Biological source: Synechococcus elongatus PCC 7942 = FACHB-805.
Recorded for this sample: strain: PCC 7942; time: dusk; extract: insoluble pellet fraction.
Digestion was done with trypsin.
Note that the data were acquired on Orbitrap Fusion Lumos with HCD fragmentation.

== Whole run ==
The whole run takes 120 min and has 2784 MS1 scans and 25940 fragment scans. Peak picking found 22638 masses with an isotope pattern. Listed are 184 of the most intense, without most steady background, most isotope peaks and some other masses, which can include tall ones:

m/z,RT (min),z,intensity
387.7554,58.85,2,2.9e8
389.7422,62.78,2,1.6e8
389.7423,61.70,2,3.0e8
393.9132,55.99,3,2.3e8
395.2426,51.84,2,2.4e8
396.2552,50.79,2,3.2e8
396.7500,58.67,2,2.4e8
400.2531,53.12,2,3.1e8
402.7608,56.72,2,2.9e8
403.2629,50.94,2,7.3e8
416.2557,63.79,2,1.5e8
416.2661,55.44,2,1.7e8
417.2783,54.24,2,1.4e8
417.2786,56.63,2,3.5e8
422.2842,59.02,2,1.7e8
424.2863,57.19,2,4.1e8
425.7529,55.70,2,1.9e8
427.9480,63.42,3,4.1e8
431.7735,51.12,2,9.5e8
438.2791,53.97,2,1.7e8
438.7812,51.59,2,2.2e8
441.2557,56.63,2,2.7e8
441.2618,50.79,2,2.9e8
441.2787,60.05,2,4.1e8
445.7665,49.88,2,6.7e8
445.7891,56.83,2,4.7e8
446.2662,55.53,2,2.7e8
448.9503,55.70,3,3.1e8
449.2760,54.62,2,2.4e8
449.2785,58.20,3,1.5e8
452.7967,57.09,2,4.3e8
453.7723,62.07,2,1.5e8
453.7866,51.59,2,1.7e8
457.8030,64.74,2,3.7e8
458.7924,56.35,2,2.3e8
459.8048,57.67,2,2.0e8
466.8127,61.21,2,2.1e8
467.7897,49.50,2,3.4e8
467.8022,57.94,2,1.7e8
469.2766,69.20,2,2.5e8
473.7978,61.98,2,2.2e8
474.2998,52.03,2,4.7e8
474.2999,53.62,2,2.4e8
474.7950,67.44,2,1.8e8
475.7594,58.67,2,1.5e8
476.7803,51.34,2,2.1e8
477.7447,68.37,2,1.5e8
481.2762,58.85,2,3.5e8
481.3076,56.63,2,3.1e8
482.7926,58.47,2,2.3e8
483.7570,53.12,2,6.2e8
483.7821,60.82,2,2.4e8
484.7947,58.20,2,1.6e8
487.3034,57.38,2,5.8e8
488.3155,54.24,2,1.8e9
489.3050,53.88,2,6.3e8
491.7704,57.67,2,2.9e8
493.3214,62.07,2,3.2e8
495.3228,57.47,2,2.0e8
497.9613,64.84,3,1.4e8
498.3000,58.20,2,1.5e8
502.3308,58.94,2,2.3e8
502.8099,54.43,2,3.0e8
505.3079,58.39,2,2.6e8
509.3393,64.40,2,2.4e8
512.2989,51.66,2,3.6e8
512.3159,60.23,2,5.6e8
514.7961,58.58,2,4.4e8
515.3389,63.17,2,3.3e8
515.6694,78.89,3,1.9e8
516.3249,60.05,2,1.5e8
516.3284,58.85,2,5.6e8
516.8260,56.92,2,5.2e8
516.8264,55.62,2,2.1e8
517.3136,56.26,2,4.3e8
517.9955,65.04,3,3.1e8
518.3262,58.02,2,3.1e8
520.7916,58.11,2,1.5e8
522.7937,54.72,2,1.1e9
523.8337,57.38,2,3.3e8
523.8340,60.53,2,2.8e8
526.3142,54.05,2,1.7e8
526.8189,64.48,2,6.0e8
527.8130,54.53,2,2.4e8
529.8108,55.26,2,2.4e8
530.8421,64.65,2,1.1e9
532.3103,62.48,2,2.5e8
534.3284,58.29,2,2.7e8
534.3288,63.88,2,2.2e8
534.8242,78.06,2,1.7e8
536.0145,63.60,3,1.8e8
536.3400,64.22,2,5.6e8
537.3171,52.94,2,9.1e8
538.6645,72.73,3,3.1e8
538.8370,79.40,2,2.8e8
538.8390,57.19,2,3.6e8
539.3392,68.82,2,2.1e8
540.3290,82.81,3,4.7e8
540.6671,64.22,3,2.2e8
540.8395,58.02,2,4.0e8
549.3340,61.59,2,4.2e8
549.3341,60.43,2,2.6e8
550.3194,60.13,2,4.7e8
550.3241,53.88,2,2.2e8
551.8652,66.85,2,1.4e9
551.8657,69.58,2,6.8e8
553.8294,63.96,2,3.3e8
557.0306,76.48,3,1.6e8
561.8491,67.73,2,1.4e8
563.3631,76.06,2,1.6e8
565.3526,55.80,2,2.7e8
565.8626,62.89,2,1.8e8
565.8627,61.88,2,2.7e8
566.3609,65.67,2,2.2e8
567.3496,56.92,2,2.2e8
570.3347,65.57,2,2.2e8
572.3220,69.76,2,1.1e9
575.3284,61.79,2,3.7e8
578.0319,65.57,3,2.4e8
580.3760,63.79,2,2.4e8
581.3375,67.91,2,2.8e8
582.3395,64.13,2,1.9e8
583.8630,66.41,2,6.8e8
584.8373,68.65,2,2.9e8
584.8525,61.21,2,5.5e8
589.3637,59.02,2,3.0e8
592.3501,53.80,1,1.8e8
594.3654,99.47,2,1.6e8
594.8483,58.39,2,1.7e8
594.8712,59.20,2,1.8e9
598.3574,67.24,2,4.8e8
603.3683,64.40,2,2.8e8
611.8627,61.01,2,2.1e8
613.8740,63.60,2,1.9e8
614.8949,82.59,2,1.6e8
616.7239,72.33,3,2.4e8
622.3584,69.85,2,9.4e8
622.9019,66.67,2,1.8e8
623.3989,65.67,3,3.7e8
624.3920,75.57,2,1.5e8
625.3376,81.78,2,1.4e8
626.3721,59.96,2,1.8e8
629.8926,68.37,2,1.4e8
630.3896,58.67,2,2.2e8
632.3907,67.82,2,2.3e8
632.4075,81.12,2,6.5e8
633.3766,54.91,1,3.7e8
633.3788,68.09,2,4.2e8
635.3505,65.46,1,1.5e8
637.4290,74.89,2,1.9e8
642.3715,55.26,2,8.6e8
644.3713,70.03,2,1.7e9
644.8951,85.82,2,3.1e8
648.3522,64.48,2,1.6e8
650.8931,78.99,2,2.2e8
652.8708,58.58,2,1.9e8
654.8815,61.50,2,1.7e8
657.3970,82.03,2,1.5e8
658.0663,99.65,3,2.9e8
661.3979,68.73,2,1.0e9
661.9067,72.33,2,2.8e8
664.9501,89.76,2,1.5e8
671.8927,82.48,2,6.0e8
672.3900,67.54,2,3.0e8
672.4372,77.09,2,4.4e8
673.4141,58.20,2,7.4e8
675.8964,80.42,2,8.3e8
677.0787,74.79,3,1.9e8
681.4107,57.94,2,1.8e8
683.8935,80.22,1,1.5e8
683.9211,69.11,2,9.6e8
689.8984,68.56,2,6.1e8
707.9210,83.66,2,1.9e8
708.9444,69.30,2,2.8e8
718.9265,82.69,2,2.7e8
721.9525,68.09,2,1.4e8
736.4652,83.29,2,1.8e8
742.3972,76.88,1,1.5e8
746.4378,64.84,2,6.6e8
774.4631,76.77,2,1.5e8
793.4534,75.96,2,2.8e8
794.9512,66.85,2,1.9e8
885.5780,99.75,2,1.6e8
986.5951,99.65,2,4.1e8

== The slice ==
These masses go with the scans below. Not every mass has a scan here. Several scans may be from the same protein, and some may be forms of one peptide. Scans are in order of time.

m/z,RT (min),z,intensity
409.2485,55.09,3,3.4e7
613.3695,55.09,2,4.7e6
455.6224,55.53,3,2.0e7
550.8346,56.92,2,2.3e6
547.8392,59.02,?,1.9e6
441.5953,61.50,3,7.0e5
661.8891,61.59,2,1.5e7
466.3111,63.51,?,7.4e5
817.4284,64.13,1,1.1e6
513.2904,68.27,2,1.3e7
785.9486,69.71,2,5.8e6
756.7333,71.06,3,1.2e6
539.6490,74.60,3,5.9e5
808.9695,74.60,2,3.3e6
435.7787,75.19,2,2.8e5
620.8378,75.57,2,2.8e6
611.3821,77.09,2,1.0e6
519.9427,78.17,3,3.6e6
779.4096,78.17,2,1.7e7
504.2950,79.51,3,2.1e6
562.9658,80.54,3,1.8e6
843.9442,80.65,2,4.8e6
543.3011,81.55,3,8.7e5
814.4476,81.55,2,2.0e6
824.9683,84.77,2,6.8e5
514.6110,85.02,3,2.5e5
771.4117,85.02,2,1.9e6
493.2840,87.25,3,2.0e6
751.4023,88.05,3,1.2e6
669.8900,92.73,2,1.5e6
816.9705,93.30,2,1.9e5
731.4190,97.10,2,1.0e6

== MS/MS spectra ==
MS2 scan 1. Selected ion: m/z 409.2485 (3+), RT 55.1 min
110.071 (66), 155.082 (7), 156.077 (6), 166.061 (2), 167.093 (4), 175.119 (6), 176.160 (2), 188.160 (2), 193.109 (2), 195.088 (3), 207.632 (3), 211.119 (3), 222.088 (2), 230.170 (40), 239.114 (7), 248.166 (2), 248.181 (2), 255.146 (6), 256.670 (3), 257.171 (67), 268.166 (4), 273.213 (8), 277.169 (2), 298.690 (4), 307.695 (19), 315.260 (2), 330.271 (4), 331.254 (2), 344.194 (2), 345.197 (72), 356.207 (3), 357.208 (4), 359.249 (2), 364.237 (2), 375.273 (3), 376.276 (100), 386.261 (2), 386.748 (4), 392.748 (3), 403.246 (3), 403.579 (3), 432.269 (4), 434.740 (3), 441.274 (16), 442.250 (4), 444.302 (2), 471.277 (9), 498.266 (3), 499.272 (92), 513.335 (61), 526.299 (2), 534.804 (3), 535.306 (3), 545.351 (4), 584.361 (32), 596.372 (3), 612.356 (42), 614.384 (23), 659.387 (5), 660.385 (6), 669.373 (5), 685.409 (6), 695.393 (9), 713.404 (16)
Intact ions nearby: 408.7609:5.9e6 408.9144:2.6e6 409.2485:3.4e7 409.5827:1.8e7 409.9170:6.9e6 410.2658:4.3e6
Likeliest peptide: [TMT6plex]-DPGLTHK[TMT6plex] [firm, 99%]
Assigned peaks: 110.07 (H immonium); 155.08 (int. PG); 211.12 (int. TH-CO); 230.17 (whole tag); 239.11 (int. TH); 257.17 (y2++); 268.17 (int. PGL); 298.69 (y3-H2O++); 307.70 (y3++); 345.20 (b1); 359.25 (y1-NH3); 364.24 (y4++); 376.28 (y1); 392.75 (y5++); 403.25 (parent-H2O+++); 403.58 (parent-H2O+++ M+1); 432.27 (y6-H2O++); 441.27 (y6++); 442.25 (b2); 471.28 (a3); 499.27 (b3); 513.34 (y2); 584.36 (a4); 596.37 (y3-H2O); 612.36 (b4); 614.38 (y3); 685.41 (a5); 695.39 (b5-H2O); 713.40 (b5)

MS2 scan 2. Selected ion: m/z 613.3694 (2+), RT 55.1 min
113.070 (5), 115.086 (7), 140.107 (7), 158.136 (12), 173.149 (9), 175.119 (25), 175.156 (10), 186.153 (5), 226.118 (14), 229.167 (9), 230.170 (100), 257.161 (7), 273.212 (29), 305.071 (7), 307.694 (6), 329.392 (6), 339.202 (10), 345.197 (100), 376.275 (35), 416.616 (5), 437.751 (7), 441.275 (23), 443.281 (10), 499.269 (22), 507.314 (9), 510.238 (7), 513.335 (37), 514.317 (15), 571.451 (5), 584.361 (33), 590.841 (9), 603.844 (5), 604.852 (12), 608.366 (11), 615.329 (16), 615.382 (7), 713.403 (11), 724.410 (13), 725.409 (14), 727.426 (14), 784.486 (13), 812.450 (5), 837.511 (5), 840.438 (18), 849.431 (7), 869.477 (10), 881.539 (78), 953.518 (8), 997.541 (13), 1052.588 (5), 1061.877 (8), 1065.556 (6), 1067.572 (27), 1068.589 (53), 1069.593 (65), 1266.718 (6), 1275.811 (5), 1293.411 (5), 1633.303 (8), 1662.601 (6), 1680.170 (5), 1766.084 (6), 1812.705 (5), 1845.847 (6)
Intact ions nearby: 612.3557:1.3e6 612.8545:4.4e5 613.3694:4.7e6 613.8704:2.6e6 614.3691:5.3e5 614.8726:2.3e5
The same neutral mass as scan 1, in a different charge state and at about the same time. Recurring here: scan 1's b1, b3, b5, y1, y2 and y6++.
Likeliest peptide: [TMT6plex]-DPGLTHK[TMT6plex] [firm, 99%]
Assigned peaks: 230.17 (whole tag); 345.20 (b1); 376.28 (y1); 441.28 (y6++); 499.27 (b3); 513.34 (y2); 604.85 (parent-NH3++); 713.40 (b5); 784.49 (y5); 881.54 (y6)

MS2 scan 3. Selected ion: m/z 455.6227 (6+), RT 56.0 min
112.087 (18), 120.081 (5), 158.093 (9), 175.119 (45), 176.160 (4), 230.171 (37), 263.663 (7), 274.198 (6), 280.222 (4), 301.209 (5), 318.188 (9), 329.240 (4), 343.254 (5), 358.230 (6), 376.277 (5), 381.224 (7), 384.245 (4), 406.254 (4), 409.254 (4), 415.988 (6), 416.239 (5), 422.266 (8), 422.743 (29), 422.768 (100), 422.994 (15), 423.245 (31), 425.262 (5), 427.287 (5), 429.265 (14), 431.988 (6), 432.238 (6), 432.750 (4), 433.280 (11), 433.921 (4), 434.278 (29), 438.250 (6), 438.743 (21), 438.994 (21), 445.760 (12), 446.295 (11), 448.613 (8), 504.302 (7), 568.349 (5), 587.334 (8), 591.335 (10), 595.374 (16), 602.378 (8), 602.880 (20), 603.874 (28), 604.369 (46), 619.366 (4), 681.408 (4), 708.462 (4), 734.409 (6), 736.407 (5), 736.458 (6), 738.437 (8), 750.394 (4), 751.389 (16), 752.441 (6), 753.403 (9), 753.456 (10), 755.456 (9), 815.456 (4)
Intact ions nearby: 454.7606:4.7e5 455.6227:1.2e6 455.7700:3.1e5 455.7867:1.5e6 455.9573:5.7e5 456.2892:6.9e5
Likeliest peptide: unidentified

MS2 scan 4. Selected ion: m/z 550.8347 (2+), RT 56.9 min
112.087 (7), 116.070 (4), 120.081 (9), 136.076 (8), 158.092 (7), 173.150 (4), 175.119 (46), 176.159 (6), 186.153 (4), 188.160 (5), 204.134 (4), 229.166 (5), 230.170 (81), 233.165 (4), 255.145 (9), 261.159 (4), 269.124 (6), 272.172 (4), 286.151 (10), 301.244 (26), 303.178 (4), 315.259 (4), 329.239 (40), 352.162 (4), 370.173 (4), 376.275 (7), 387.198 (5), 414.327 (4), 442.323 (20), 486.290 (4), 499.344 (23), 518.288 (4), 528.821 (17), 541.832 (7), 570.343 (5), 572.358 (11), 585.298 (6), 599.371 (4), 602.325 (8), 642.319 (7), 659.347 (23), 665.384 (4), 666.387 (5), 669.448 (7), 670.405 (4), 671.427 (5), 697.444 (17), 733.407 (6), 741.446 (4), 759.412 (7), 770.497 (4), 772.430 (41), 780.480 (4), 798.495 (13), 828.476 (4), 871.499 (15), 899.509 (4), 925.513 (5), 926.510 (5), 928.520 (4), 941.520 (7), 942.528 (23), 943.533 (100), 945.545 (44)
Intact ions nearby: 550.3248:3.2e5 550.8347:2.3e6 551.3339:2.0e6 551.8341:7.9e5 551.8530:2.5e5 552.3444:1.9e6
Likeliest peptide: [TMT6plex]-VIGPTTQR [firm, 99%]
Assigned peaks: 112.09 (R-NH3 immonium); 158.09 (y1-NH3); 175.12 (y1); 230.17 (whole tag); 286.15 (y2-NH3); 301.24 (a1); 303.18 (y2); 329.24 (b1); 387.20 (y3-NH3); 414.33 (a2); 442.32 (b2); 499.34 (b3); 541.83 (parent-H2O++); 585.30 (y5-NH3); 602.33 (y5); 642.32 (y6-NH3); 659.35 (y6); 669.45 (a5); 697.44 (b5); 770.50 (a6); 772.43 (y7); 780.48 (b6-H2O); 798.50 (b6)

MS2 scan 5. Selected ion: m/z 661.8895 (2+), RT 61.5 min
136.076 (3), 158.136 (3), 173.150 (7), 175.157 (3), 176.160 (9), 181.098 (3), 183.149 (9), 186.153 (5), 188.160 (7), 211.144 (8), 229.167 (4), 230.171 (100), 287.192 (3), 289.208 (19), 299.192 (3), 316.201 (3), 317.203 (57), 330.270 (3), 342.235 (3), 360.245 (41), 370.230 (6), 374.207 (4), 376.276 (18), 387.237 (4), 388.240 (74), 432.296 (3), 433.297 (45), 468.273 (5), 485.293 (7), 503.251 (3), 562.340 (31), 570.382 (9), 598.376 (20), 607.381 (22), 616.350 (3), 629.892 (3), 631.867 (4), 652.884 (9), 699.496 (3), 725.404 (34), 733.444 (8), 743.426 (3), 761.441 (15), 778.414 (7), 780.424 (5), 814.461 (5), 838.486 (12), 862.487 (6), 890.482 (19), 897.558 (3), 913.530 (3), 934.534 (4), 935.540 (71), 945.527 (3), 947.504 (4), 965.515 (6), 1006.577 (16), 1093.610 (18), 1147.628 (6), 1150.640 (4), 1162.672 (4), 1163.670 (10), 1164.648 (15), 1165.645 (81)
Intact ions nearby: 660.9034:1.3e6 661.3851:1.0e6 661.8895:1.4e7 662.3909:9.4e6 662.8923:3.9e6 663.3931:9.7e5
Likeliest peptide: [TMT6plex]-SAPLYEGK[TMT6plex] [firm, 99%]
Assigned peaks: 136.08 (Y immonium); 183.15 (int. PL-CO); 211.14 (int. PL); 230.17 (whole tag); 289.21 (a1); 317.20 (b1); 360.25 (a2); 370.23 (b2-H2O); 374.21 (int. PLY); 376.28 (y1); 388.24 (b2); 433.30 (y2); 468.27 (y6++); 485.29 (b3); 503.25 (int. PLYE); 562.34 (y3); 570.38 (a4); 598.38 (b4); 652.88 (parent-H2O++); 725.40 (y4); 733.44 (a5); 743.43 (b5-H2O); 761.44 (b5); 838.49 (y5); 862.49 (a6); 890.48 (b6); 935.54 (y6); 947.50 (b7); 1006.58 (y7)

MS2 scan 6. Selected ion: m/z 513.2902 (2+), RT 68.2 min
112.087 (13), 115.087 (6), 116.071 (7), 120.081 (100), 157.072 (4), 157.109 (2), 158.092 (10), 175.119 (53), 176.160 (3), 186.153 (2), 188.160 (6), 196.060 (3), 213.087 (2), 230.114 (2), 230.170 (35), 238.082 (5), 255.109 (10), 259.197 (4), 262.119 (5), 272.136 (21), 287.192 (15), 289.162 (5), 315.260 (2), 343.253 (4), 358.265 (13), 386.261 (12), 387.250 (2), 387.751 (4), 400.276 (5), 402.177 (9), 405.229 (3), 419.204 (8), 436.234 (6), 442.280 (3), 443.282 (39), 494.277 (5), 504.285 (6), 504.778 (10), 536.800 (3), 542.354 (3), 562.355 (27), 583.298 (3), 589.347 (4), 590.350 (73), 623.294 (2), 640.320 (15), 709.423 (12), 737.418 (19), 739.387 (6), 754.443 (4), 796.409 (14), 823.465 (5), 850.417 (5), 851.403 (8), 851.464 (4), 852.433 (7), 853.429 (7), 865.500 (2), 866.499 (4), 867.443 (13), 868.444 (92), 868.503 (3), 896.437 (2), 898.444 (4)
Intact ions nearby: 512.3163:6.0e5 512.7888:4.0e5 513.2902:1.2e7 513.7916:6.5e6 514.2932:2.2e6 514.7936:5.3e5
Likeliest peptide: [TMT6plex]-GVGFFNR [firm, 99%]
Assigned peaks: 112.09 (R-NH3 immonium); 120.08 (F immonium); 157.11 (y1-H2O); 158.09 (y1-NH3); 175.12 (y1); 230.17 (whole tag); 259.20 (a1); 262.12 (int. FN); 272.14 (y2-NH3); 287.19 (b1); 289.16 (y2); 358.27 (a2); 386.26 (b2); 419.20 (y3-NH3); 436.23 (y3); 443.28 (b3); 504.29 (parent-H2O++); 504.78 (parent-NH3++); 562.36 (a4); 583.30 (y4); 590.35 (b4); 623.29 (y5-NH3); 640.32 (y5); 709.42 (a5); 737.42 (b5); 739.39 (y6); 823.47 (a6); 851.46 (b6)

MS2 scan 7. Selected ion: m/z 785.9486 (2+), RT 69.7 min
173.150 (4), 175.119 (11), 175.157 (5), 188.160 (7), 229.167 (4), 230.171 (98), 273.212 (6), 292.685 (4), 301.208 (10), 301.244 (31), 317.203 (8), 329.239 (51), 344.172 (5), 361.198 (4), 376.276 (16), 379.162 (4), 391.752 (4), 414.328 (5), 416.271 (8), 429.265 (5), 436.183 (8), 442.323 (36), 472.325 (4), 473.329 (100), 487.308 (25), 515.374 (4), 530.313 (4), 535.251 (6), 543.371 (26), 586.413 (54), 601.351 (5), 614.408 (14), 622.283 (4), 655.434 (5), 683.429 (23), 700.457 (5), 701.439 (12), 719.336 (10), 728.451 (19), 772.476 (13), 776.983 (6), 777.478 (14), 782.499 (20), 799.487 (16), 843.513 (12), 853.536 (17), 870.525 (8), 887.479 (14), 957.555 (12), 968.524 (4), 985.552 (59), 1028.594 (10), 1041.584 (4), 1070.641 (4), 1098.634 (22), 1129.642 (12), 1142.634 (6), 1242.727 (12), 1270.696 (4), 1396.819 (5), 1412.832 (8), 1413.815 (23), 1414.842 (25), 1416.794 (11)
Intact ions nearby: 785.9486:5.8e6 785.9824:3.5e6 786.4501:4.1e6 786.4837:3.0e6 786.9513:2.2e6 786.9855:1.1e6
Likeliest peptide: [TMT6plex]-AQTATGQPLLWR [good, 90%]
Assigned peaks: 175.12 (y1); 230.17 (whole tag); 273.21 (a1); 301.21 (b1); 344.17 (y2-NH3); 361.20 (y2); 429.27 (b2); 530.31 (b3); 601.35 (b4); 887.48 (b7); 1041.58 (y9); 1142.63 (y10); 1270.70 (y11)
Likely also present: [TMT6plex]-VLTANAADLPK[TMT6plex]/2 at m/z 785.98, with 376.28 (y1); 442.32 (b2); 473.33 (y2); 543.37 (b3); 586.41 (y3); 614.41 (b4); 701.44 (y4); 728.45 (b5); 772.48 (y5); 799.49 (b6); 843.51 (y6); 870.53 (b7); 957.56 (y7); 985.55 (b8); 1028.59 (y8); 1098.63 (b9); 1129.64 (y9); 1242.73 (y10)

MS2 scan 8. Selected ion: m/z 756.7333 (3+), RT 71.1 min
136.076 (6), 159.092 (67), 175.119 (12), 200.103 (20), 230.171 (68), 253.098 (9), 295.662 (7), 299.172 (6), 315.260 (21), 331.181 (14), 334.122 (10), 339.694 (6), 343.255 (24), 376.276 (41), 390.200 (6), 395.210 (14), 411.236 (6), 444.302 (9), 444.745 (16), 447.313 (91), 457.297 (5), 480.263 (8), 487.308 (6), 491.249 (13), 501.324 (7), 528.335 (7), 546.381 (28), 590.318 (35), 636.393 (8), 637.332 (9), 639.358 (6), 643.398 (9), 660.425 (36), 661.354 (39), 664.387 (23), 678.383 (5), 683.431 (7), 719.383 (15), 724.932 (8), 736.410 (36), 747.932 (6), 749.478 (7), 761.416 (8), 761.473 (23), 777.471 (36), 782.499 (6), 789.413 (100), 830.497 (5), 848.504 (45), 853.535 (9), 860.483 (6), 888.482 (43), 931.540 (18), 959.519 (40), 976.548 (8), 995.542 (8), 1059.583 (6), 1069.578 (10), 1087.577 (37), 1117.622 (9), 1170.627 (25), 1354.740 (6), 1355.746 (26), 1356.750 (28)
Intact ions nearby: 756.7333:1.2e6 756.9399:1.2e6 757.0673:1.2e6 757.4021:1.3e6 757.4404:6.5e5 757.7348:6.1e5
Likeliest peptide: [TMT6plex]-C[Carbamidomethyl]TVAQVAQWM[Oxidation]STNVAK[TMT6plex] [firm, 99%]
Assigned peaks: 159.09 (W immonium); 200.10 (int. AQ); 230.17 (whole tag); 299.17 (int. VAQ); 334.12 (int. WM[Oxidation]); 376.28 (y1); 390.20 (b1); 447.31 (y2); 491.25 (b2); 546.38 (y3); 590.32 (b3); 643.40 (y4-NH3); 660.43 (y4); 661.35 (b4); 761.42 (a5); 761.47 (y5); 789.41 (b5); 830.50 (y6-H2O); 848.50 (y6); 860.48 (a6); 888.48 (b6); 931.54 (y7-CH4SO); 959.52 (b7); 995.54 (y7); 1059.58 (a8); 1087.58 (b8); 1117.62 (y8-CH4SO)
Likely also present: [TMT6plex]-ITGYLPPGGPGVR/2 at m/z 756.94, with 175.12 (y1); 444.30 (b2); 501.32 (b3); 639.36 (y7); 664.39 (b4); 736.41 (y8); 777.47 (b5); 1069.58 (y11); 1170.63 (y12)

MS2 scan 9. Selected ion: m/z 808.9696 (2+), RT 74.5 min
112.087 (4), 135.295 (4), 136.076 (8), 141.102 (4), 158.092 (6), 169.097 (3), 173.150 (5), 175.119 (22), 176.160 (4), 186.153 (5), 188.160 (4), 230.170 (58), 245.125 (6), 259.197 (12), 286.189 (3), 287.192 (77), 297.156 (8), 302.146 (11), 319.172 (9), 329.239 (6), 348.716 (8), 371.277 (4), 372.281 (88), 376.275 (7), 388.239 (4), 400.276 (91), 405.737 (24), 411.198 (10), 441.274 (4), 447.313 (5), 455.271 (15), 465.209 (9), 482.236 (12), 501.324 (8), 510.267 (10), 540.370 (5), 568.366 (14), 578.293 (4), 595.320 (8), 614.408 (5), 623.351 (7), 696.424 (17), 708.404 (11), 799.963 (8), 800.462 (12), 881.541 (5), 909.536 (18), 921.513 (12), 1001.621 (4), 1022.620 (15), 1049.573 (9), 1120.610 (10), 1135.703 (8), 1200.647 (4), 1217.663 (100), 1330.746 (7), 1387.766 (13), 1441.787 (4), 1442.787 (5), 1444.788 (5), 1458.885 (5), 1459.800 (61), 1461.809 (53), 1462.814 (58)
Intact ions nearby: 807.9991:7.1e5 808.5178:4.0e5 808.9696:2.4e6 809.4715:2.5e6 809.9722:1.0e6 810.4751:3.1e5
Likeliest peptide: [TMT6plex]-GLPAQNVLLYGSR [firm, 99%]
Assigned peaks: 112.09 (R-NH3 immonium); 136.08 (Y immonium); 141.10 (int. PA-CO); 158.09 (y1-NH3); 169.10 (int. PA); 175.12 (y1); 230.17 (whole tag); 245.13 (y2-NH3); 259.20 (a1); 287.19 (b1); 297.16 (int. PAQ); 302.15 (y3-NH3); 319.17 (y3); 372.28 (a2); 400.28 (b2); 411.20 (int. PAQN); 465.21 (y4-NH3); 482.24 (y4); 510.27 (int. PAQNV); 540.37 (a4); 568.37 (b4); 578.29 (y5-NH3); 595.32 (y5); 623.35 (int. PAQNVL); 696.42 (b5); 708.40 (y6); 799.96 (parent-H2O++); 800.46 (parent-NH3++); 881.54 (a7); 909.54 (b7); 921.51 (y8); 1022.62 (b8); 1049.57 (y9); 1120.61 (y10); 1135.70 (b9); 1200.65 (y11-NH3); 1217.66 (y11); 1330.75 (y12)

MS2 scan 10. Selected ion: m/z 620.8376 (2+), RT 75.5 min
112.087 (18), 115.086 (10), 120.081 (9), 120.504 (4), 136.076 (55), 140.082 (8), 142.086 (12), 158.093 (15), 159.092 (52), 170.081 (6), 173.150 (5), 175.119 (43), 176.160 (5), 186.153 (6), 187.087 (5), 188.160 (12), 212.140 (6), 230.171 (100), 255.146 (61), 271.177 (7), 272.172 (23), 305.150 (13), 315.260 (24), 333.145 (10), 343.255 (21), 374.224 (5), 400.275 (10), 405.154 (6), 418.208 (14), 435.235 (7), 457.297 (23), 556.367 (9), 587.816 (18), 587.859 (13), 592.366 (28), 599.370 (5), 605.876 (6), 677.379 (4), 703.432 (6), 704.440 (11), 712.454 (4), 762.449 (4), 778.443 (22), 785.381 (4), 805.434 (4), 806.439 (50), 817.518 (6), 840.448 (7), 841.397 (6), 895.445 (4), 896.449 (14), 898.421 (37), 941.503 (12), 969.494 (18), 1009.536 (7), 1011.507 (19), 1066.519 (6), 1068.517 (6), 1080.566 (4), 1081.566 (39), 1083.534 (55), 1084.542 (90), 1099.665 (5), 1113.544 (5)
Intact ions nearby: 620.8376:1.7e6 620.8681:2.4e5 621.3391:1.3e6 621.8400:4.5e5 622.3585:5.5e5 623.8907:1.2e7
Likeliest peptide: [TMT6plex]-LGGYWYPR [firm, 99%]
Assigned peaks: 112.09 (R-NH3 immonium); 136.08 (Y immonium); 158.09 (y1-NH3); 159.09 (W immonium); 175.12 (y1); 230.17 (whole tag); 255.15 (y2-NH3); 272.17 (y2); 315.26 (a1); 343.26 (b1); 400.28 (b2); 418.21 (y3-NH3); 435.24 (y3); 457.30 (b3); 778.44 (a5); 806.44 (b5); 841.40 (y6); 898.42 (y7); 941.50 (a6); 969.49 (b6)

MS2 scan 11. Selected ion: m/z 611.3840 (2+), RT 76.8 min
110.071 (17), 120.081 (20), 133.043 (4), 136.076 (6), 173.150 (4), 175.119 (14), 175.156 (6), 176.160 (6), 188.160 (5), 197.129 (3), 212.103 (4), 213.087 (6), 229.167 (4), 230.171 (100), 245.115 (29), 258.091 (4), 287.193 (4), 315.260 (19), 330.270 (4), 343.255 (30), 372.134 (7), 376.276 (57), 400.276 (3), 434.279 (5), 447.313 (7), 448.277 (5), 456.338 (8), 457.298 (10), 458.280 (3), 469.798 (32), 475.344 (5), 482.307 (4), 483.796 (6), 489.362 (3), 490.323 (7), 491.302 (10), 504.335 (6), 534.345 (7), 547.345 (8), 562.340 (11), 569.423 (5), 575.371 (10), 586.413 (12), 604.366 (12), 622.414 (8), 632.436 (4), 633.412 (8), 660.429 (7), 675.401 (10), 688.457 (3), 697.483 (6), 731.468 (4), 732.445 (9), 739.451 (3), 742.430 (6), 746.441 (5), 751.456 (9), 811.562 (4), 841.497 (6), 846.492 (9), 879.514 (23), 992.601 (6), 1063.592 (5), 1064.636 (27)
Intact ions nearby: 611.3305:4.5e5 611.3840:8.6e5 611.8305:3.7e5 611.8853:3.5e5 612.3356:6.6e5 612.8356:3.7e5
Likeliest peptide: [TMT6plex]-IFGIAN[Deamidated]K[TMT6plex] [firm, 99%]
Assigned peaks: 120.08 (F immonium); 230.17 (whole tag); 315.26 (a1); 343.26 (b1); 376.28 (y1); 490.32 (b2); 491.30 (y2); 547.35 (b3); 562.34 (y3); 632.44 (a4); 660.43 (b4); 731.47 (b5); 732.45 (y5); 846.49 (b6); 879.51 (y6)

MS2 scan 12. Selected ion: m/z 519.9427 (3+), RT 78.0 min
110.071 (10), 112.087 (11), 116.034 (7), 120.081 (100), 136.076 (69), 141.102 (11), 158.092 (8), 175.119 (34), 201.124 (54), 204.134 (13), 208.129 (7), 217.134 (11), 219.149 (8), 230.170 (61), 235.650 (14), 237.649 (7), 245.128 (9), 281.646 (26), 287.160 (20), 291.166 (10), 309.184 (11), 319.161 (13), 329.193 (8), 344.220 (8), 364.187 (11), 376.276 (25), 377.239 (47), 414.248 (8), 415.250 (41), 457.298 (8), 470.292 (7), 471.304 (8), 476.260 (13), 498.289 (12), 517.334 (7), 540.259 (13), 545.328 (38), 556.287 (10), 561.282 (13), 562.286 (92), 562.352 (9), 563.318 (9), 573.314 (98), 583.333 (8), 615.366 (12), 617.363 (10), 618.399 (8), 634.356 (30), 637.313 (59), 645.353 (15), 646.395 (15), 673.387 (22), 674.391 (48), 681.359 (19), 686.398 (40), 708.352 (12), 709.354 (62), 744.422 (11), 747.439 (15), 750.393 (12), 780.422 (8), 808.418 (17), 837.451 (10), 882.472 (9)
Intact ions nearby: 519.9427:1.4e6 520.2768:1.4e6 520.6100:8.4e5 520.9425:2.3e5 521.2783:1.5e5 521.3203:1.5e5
Likeliest peptide: [TMT6plex]-QGM[Oxidation]FVLPFM[Oxidation]AR [firm, 99%]
Assigned peaks: 112.09 (R-NH3 immonium); 120.08 (F immonium); 158.09 (y1-NH3); 175.12 (y1); 230.17 (whole tag); 287.16 (y5-CH4SO++); 319.16 (y5++); 329.19 (y3-CH4SO); 415.25 (b2); 476.26 (y4-CH4SO); 498.29 (b3-CH4SO); 540.26 (y4); 562.29 (b3); 573.31 (y5-CH4SO); 637.31 (y5); 645.35 (b4-CH4SO); 681.36 (a4); 686.40 (y6-CH4SO); 709.35 (b4); 744.42 (b5-CH4SO); 750.39 (y6); 780.42 (a5); 808.42 (b5)

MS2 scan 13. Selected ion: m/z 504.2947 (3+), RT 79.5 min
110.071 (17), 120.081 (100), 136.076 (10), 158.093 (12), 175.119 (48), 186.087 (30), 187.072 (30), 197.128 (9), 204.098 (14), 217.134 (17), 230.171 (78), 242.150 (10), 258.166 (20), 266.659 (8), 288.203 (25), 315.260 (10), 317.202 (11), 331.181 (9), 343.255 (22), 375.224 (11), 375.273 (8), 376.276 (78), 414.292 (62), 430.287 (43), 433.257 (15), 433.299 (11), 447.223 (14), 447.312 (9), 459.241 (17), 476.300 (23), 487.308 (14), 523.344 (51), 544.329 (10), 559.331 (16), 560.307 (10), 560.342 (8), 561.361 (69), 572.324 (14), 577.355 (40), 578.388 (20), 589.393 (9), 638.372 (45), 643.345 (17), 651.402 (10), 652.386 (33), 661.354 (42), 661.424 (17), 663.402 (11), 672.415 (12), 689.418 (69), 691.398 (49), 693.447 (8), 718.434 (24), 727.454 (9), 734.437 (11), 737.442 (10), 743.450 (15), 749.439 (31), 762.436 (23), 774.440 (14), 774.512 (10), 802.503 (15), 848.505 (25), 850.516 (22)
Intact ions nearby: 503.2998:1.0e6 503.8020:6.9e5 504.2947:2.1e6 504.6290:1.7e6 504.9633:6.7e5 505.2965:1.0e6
Likeliest peptide: [TMT6plex]-C[Carbamidomethyl]GITLVDFK[TMT6plex] [firm, 99%]
Assigned peaks: 120.08 (F immonium); 230.17 (whole tag); 376.28 (y1); 447.22 (b2); 523.34 (y2); 560.31 (b3); 638.37 (y3); 643.35 (b4-H2O); 661.35 (b4); 737.44 (y4); 774.44 (b5)

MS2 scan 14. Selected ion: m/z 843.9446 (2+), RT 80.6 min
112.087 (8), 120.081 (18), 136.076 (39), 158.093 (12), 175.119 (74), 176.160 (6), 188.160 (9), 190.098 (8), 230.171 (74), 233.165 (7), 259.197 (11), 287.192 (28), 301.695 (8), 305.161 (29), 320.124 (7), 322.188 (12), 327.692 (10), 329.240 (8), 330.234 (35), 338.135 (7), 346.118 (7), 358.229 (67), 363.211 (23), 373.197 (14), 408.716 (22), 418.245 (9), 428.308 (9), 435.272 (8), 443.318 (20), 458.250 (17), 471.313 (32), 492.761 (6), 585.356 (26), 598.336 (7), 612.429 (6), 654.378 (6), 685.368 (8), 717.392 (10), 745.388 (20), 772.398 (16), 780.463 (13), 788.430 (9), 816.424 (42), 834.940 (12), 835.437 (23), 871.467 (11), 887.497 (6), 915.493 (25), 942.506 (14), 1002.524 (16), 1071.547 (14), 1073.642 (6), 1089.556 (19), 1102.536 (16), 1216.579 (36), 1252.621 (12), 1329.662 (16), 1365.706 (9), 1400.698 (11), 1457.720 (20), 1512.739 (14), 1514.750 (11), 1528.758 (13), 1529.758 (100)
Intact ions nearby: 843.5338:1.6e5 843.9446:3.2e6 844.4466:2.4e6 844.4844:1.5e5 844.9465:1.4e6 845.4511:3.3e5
Likeliest peptide: [TMT6plex]-GAINC[Carbamidomethyl]AVSSYLFR [firm, 99%]
Assigned peaks: 112.09 (R-NH3 immonium); 120.08 (F immonium); 136.08 (Y immonium); 158.09 (y1-NH3); 175.12 (y1); 230.17 (whole tag); 259.20 (a1); 287.19 (b1); 305.16 (y2-NH3); 320.12 (int. SSY-H2O); 322.19 (y2); 330.23 (a2); 338.14 (int. SSY); 346.12 (int. NC[Carbamidomethyl]A); 358.23 (b2); 418.25 (y3-NH3); 435.27 (y3); 443.32 (a3); 471.31 (b3); 585.36 (b4); 598.34 (y4); 685.37 (y5); 717.39 (a5); 745.39 (b5); 772.40 (y6); 788.43 (a6); 816.42 (b6); 834.94 (parent-H2O++); 835.44 (parent-NH3++); 871.47 (y7); 887.50 (a7); 915.49 (b7); 942.51 (y8); 1002.52 (b8); 1071.55 (b9-H2O); 1089.56 (b9); 1102.54 (y9); 1216.58 (y10); 1252.62 (b10); 1329.66 (y11); 1365.71 (b11); 1400.70 (y12)

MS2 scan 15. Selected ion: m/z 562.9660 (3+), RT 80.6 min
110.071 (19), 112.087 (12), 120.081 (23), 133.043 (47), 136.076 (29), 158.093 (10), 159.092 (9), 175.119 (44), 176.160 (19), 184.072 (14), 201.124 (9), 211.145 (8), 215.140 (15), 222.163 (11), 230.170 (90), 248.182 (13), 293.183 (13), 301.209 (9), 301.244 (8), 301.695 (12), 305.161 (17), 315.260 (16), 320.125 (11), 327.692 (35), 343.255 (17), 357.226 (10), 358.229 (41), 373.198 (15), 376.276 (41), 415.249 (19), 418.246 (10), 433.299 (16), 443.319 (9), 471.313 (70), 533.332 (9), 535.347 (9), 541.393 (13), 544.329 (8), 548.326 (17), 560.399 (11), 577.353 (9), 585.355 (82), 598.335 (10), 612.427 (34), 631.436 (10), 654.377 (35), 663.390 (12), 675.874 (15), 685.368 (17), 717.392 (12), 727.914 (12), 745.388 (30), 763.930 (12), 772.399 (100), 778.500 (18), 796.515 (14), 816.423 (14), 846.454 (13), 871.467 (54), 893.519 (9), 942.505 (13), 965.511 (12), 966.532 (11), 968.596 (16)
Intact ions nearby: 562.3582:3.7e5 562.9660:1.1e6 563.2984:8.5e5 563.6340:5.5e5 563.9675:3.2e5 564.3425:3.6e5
The same neutral mass as scan 14, at another charge and at about the same time. Shared peaks include that scan's b5, b6, y1, y4, y5, y6, y7 and y8.
Likeliest peptide: [TMT6plex]-GAINC[Carbamidomethyl]AVSSYLFR [firm, 99%]
Assigned peaks: 112.09 (R-NH3 immonium); 120.08 (F immonium); 133.04 (C(cam) immonium); 136.08 (Y immonium); 158.09 (y1-NH3); 175.12 (y1); 230.17 (whole tag); 305.16 (y2-NH3); 358.23 (b2); 418.25 (y3-NH3); 443.32 (a3); 471.31 (b3); 585.36 (b4); 598.34 (y4); 685.37 (y5); 717.39 (a5); 745.39 (b5); 772.40 (y6); 816.42 (b6); 871.47 (y7); 942.51 (y8)

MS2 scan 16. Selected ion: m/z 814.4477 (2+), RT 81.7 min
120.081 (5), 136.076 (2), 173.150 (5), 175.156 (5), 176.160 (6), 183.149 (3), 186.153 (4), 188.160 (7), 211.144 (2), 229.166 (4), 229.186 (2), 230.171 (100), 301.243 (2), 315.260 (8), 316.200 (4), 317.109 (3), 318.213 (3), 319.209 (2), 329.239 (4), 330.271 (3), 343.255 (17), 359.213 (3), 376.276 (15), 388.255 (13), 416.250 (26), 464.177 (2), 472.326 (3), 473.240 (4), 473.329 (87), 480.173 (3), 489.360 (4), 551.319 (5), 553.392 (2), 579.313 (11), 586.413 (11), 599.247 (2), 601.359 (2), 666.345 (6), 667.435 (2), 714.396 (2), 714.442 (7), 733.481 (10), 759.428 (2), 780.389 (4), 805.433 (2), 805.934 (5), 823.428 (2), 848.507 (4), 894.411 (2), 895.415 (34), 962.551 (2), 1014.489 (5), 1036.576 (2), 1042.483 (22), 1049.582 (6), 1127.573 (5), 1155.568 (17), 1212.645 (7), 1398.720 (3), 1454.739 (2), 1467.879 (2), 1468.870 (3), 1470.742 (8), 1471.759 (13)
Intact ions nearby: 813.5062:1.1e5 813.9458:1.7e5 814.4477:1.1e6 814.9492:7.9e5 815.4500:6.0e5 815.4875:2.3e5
Likeliest peptide: [TMT6plex]-WYSNDFLPK[TMT6plex] [firm, 99%]
Assigned peaks: 120.08 (F immonium); 136.08 (Y immonium); 183.15 (int. LP-CO); 211.14 (int. LP); 230.17 (whole tag); 317.11 (int. SND); 376.28 (y1); 388.26 (a1); 416.25 (b1); 464.18 (int. SNDF); 473.24 (int. DFLP); 473.33 (y2); 480.17 (int. YSND); 551.32 (a2); 579.31 (b2); 586.41 (y3); 666.35 (b3); 733.48 (y4); 780.39 (b4); 805.93 (parent-NH3++); 848.51 (y5); 895.42 (b5); 962.55 (y6); 1014.49 (a6); 1042.48 (b6); 1049.58 (y7); 1127.57 (a7); 1155.57 (b7); 1212.65 (y8)

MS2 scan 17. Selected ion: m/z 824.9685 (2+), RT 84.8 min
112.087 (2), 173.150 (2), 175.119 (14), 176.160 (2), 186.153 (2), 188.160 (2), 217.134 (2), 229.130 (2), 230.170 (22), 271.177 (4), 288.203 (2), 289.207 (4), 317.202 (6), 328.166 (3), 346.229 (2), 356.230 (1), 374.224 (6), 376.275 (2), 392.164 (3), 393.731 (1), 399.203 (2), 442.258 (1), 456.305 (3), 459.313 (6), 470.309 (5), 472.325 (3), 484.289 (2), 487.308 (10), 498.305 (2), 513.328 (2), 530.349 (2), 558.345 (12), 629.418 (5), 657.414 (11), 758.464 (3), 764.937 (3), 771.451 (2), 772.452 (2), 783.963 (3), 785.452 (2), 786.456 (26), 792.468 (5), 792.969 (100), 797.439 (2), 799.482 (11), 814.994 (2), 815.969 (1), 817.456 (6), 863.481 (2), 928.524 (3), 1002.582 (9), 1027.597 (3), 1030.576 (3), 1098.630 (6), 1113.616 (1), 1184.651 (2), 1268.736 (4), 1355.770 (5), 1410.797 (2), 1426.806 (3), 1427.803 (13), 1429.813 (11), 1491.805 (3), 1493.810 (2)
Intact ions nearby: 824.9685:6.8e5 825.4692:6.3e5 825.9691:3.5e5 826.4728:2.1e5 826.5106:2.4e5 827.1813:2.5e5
Likeliest peptide: [TMT6plex]-SGLAVEPFM[Oxidation]AILR [firm, 99%]
Assigned peaks: 112.09 (R-NH3 immonium); 175.12 (y1); 230.17 (whole tag); 271.18 (y2-NH3); 288.20 (y2); 289.21 (a1); 317.20 (b1); 346.23 (a2); 374.22 (b2); 392.16 (int. PFM[Oxidation]); 459.31 (a3); 472.33 (y4); 487.31 (b3); 530.35 (a4); 558.35 (b4); 629.42 (a5); 657.41 (b5); 758.46 (a6); 786.46 (b6); 792.97 (parent-CH4SO++); 799.48 (y7-CH4SO); 815.97 (parent-H2O++); 863.48 (y7); 928.52 (y8-CH4SO); 1002.58 (a8); 1027.60 (y9-CH4SO); 1030.58 (b8); 1098.63 (y10-CH4SO); 1113.62 (b9-CH4SO); 1184.65 (b10-CH4SO); 1268.74 (y12-CH4SO)

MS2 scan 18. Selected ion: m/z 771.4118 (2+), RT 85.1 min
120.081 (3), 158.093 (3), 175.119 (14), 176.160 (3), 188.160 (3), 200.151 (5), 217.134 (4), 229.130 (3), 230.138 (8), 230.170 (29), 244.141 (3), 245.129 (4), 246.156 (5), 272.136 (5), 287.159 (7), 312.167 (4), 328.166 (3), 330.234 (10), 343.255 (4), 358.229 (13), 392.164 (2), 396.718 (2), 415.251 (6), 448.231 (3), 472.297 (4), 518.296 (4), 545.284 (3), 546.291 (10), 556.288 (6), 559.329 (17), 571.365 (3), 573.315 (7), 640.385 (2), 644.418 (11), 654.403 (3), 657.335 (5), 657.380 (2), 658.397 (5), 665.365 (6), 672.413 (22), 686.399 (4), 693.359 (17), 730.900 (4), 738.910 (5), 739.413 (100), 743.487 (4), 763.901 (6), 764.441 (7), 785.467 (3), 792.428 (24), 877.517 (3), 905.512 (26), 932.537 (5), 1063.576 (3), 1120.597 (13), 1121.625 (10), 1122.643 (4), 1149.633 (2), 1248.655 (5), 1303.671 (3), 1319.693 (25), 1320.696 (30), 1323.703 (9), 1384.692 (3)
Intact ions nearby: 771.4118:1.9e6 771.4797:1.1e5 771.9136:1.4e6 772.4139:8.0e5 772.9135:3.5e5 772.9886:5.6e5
Against scan 12, this peptide measures about 16.00 Da lighter. Recurring here: scan 12's b2 and y1. Moved by the same mass: that scan's b3 to 546.29, b4 to 693.36, b5 to 792.43.
Likeliest peptide: [TMT6plex]-QGMFVLPFM[Oxidation]AR [firm, 99%]
Assigned peaks: 120.08 (F immonium); 158.09 (y1-NH3); 175.12 (y1); 229.13 (y2-NH3); 230.17 (whole tag); 246.16 (y2); 330.23 (a1); 358.23 (b1); 392.16 (int. PFM[Oxidation]); 415.25 (b2); 518.30 (a3); 546.29 (b3); 573.32 (y5-CH4SO); 665.37 (a4); 686.40 (y6-CH4SO); 693.36 (b4); 739.41 (parent-CH4SO++); 764.44 (a5); 785.47 (y7-CH4SO); 792.43 (b5); 877.52 (a6); 905.51 (b6); 932.54 (y8-CH4SO); 1063.58 (y9-CH4SO); 1120.60 (y10-CH4SO); 1121.63 (a8); 1122.64 (a8 M+1); 1149.63 (b8)

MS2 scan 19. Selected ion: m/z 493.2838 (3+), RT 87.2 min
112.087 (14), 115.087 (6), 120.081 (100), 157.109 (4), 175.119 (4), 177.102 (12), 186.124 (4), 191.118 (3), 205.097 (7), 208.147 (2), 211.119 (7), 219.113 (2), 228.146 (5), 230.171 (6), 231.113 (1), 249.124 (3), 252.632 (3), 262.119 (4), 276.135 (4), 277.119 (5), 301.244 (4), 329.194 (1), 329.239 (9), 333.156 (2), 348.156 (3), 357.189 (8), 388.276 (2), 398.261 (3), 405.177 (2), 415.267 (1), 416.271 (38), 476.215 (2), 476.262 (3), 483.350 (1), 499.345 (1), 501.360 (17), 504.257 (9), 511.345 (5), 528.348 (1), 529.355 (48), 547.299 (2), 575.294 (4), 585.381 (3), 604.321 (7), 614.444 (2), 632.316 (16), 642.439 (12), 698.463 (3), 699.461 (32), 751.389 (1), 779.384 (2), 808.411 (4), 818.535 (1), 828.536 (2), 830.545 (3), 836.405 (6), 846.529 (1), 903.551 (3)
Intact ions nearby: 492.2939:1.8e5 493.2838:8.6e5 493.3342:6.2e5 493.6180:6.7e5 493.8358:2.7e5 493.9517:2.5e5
Likeliest peptide: [TMT6plex]-VSILGFGAFE[Dehydrated]AR [speculative, 30%]
Assigned peaks: 112.09 (R-NH3 immonium); 120.08 (F immonium); 157.11 (y1-H2O); 175.12 (y1); 177.10 (int. GF-CO); 191.12 (int. AF-CO); 205.10 (int. GF); 219.11 (int. AF); 228.15 (y2-H2O); 230.17 (whole tag); 252.63 (y4++); 262.12 (int. GFG); 276.14 (int. FGA); 301.24 (a1); 329.24 (b1); 333.16 (int. GFGA); 357.19 (y3); 388.28 (a2); 398.26 (b2-H2O); 416.27 (b2); 501.36 (a3); 504.26 (y4); 511.35 (b3-H2O); 529.36 (b3); 575.29 (y5); 614.44 (a4); 632.32 (y6); 642.44 (b4); 699.46 (b5); 779.38 (y7); 818.54 (a6); 836.41 (y8); 846.53 (b6); 903.55 (b7)

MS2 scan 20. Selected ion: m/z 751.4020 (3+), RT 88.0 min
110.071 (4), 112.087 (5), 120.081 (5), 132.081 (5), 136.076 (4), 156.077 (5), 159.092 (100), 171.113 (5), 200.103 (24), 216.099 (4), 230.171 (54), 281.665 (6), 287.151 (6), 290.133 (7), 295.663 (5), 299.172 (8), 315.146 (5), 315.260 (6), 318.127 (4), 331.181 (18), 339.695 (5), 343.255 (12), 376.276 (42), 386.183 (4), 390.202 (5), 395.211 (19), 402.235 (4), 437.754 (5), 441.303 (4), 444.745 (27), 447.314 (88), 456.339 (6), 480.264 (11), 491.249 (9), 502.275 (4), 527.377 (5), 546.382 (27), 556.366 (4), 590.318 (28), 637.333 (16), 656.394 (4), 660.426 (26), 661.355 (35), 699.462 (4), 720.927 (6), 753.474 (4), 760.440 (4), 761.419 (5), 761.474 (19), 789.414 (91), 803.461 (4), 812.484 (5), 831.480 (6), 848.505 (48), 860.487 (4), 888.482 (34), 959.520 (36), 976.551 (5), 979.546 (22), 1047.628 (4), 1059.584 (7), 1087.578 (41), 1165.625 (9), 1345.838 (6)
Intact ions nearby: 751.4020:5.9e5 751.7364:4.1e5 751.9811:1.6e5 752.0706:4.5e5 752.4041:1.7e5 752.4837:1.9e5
Relative to scan 8, the neutral mass is about 15.99 Da lighter. Recurring here: that scan's b7, b8, y1, y2, y3, y4, y5 and y6. Moved by the same mass: that scan's y7 to 979.55.
Likeliest peptide: [TMT6plex]-C[Carbamidomethyl]TVAQVAQWMSTNVAK[TMT6plex] [firm, 99%]
Assigned peaks: 159.09 (W immonium); 171.11 (int. VA); 200.10 (int. AQ); 216.10 (int. TN); 230.17 (whole tag); 287.15 (int. QW-CO); 290.13 (int. WM-CO); 299.17 (int. VAQ); 315.15 (int. QW); 318.13 (int. WM); 376.28 (y1); 386.18 (int. AQW); 390.20 (b1); 447.31 (y2); 491.25 (b2); 546.38 (y3); 590.32 (b3); 660.43 (y4); 661.36 (b4); 761.42 (a5); 761.47 (y5); 789.41 (b5); 831.48 (y6-NH3); 848.51 (y6); 860.49 (a6); 888.48 (b6); 959.52 (b7); 979.55 (y7); 1059.58 (a8); 1087.58 (b8); 1165.63 (y8)

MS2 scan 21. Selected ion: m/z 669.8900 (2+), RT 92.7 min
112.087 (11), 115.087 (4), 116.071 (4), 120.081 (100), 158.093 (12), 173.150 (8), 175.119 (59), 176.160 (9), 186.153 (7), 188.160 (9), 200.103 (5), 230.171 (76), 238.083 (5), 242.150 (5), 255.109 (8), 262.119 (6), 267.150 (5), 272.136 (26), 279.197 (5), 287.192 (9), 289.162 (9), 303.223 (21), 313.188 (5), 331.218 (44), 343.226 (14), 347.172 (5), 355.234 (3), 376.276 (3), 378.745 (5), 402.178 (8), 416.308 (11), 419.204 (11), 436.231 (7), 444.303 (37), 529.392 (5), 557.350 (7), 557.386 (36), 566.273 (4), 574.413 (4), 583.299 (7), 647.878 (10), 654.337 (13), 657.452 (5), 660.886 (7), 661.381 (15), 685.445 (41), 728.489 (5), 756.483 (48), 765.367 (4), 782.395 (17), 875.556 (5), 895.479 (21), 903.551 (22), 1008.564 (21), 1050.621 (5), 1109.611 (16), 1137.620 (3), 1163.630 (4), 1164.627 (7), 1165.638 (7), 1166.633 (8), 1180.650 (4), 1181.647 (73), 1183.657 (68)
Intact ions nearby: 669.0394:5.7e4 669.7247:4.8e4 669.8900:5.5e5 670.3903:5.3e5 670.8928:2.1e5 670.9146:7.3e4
Likeliest peptide: [TMT6plex]-TLLQAFFNR [firm, 99%]
Assigned peaks: 112.09 (R-NH3 immonium); 120.08 (F immonium); 158.09 (y1-NH3); 175.12 (y1); 200.10 (int. QA); 230.17 (whole tag); 242.15 (int. LQ); 262.12 (int. FN); 272.14 (y2-NH3); 289.16 (y2); 303.22 (a1); 313.19 (int. LQA); 331.22 (b1); 347.17 (int. QAF); 355.23 (int. LLQ); 416.31 (a2); 419.20 (y3-NH3); 436.23 (y3); 444.30 (b2); 529.39 (a3); 557.39 (b3); 566.27 (y4-NH3); 583.30 (y4); 654.34 (y5); 657.45 (a4); 660.89 (parent-H2O++); 661.38 (parent-NH3++); 685.45 (b4); 728.49 (a5); 756.48 (b5); 765.37 (y6-NH3); 782.40 (y6); 875.56 (a6); 895.48 (y7); 903.55 (b6); 1008.56 (y8); 1050.62 (b7)

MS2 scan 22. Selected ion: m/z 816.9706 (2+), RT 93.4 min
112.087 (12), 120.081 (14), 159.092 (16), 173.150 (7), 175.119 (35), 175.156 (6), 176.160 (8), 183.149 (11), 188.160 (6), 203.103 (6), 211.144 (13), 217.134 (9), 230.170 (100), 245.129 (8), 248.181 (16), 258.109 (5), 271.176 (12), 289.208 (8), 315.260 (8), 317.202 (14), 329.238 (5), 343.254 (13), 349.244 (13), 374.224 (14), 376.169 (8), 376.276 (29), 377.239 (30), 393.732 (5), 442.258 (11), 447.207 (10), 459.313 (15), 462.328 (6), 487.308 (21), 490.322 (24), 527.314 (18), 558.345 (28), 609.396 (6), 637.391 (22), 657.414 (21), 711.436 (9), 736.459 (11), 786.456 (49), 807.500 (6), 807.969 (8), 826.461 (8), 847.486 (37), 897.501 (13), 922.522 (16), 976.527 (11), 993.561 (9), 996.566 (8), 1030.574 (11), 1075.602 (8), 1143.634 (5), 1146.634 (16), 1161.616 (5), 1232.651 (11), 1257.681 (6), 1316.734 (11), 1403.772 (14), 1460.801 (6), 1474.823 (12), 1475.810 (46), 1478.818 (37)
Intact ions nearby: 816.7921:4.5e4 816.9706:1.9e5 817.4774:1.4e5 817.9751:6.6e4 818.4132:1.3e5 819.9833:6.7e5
Against scan 17, this peptide measures about 16.00 Da lighter. The peaks in common include that scan's b1, b2, b3, b4, b5, b6, b8 and y1. Moved by the same mass: scan 17's y7 to 847.49.
Likeliest peptide: [TMT6plex]-SGLAVEPFMAILR [firm, 99%]
Assigned peaks: 112.09 (R-NH3 immonium); 120.08 (F immonium); 175.12 (y1); 230.17 (whole tag); 271.18 (y2-NH3); 289.21 (a1); 317.20 (b1); 374.22 (b2); 376.17 (int. PFM); 447.21 (int. PFMA); 459.31 (a3); 487.31 (b3); 558.35 (b4); 657.41 (b5); 786.46 (b6); 807.97 (parent-H2O++); 847.49 (y7); 976.53 (y8); 1030.57 (b8); 1075.60 (y9); 1146.63 (y10); 1161.62 (b9); 1232.65 (b10); 1316.73 (y12)

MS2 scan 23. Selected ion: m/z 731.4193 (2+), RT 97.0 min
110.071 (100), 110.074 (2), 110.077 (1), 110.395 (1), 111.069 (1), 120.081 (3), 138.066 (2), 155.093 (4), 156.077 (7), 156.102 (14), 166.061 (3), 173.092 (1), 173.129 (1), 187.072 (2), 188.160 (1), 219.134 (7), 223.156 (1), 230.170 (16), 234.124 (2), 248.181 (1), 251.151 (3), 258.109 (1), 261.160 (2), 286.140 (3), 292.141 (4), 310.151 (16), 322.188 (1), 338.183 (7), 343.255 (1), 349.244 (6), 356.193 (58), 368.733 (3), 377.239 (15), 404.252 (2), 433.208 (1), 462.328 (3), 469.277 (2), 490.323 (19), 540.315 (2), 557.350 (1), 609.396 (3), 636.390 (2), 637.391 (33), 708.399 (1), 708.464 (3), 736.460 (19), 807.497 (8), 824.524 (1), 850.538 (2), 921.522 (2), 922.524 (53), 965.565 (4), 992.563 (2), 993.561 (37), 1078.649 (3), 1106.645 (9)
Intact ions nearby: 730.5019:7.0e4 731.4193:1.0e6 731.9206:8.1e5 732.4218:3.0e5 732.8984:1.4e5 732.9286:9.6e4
Likeliest peptide: unknown

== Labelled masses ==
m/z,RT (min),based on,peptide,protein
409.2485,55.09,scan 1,[TMT6plex]-DPGLTHK[TMT6plex],"Dihydroorotase, multifunctional complex type (Q31QZ9)"
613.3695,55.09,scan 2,[TMT6plex]-DPGLTHK[TMT6plex],"Dihydroorotase, multifunctional complex type (Q31QZ9)"
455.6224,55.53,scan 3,unknown,-
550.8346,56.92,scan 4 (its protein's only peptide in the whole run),[TMT6plex]-VIGPTTQR,AB hydrolase-1 domain-containing protein (Q31M88) (rests on one peptide)
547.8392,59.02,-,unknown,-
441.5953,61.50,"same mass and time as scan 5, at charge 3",[TMT6plex]-SAPLYEGK[TMT6plex],purC
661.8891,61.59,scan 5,[TMT6plex]-SAPLYEGK[TMT6plex],purC
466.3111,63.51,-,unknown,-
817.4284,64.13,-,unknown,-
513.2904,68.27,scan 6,[TMT6plex]-GVGFFNR,ATPase (Q31RN2)
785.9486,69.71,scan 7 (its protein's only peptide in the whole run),[TMT6plex]-AQTATGQPLLWR,PDZ/DHR/GLGF (Q31NE5) (rests on one peptide)
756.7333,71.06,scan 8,[TMT6plex]-C[Carbamidomethyl]TVAQVAQWM[Oxidation]STNVAK[TMT6plex],"Dihydroorotase, multifunctional complex type (Q31QZ9)"
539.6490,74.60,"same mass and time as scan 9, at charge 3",[TMT6plex]-GLPAQNVLLYGSR,ATPase (Q31RN2)
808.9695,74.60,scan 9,[TMT6plex]-GLPAQNVLLYGSR,ATPase (Q31RN2)
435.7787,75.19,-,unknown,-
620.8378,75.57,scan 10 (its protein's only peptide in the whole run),[TMT6plex]-LGGYWYPR,queF (rests on one peptide)
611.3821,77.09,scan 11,[TMT6plex]-IFGIAN[Deamidated]K[TMT6plex],"Dihydroorotase, multifunctional complex type (Q31QZ9)"
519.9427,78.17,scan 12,[TMT6plex]-QGM[Oxidation]FVLPFM[Oxidation]AR,psbB
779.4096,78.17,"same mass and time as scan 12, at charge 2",[TMT6plex]-QGM[Oxidation]FVLPFM[Oxidation]AR,psbB
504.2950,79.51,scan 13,[TMT6plex]-C[Carbamidomethyl]GITLVDFK[TMT6plex],purC
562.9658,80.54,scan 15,[TMT6plex]-GAINC[Carbamidomethyl]AVSSYLFR,purC
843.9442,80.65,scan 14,[TMT6plex]-GAINC[Carbamidomethyl]AVSSYLFR,purC
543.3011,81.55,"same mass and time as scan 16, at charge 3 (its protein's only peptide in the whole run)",[TMT6plex]-WYSNDFLPK[TMT6plex],Uncharacterized protein (Q31KJ4) (rests on one peptide)
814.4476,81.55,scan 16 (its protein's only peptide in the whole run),[TMT6plex]-WYSNDFLPK[TMT6plex],Uncharacterized protein (Q31KJ4) (rests on one peptide)
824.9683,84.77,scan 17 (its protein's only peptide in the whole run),[TMT6plex]-SGLAVEPFM[Oxidation]AILR,3-hydroxyacid dehydrogenase (Q31M32) (rests on one peptide)
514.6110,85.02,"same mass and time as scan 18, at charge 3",[TMT6plex]-QGMFVLPFM[Oxidation]AR,psbB
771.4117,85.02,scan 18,[TMT6plex]-QGMFVLPFM[Oxidation]AR,psbB
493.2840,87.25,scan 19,[TMT6plex]-VSILGFGAFE[Dehydrated]AR (only a guess),"Bacterial nucleoid protein Hbs (Q31KZ1), if the peptide is right"
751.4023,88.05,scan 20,[TMT6plex]-C[Carbamidomethyl]TVAQVAQWMSTNVAK[TMT6plex],"Dihydroorotase, multifunctional complex type (Q31QZ9)"
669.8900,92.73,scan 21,[TMT6plex]-TLLQAFFNR,purC
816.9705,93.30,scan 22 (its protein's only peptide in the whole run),[TMT6plex]-SGLAVEPFMAILR,3-hydroxyacid dehydrogenase (Q31M32) (rests on one peptide)
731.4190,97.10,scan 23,unknown,-

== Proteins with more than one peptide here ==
- Scans 1, 2, 8, 11 and 20: 3 peptides of Dihydroorotase, multifunctional complex type (Synpcc7942_0488, Q31QZ9). These scans cover residues 67-73 and 343-365 of its 442 residues.
- Scans 5, 13, 14, 15 and 21: 4 peptides of Phosphoribosylaminoimidazole-succinocarboxamide synthase (purC, Q31PR2). These scans cover residues 2-9, 45-57 and 158-175 of its 241 residues.
- Scans 6 and 9: 2 peptides of ATPase (Synpcc7942_0255, Q31RN2). These scans cover residues 168-174 and 219-231 of its 426 residues.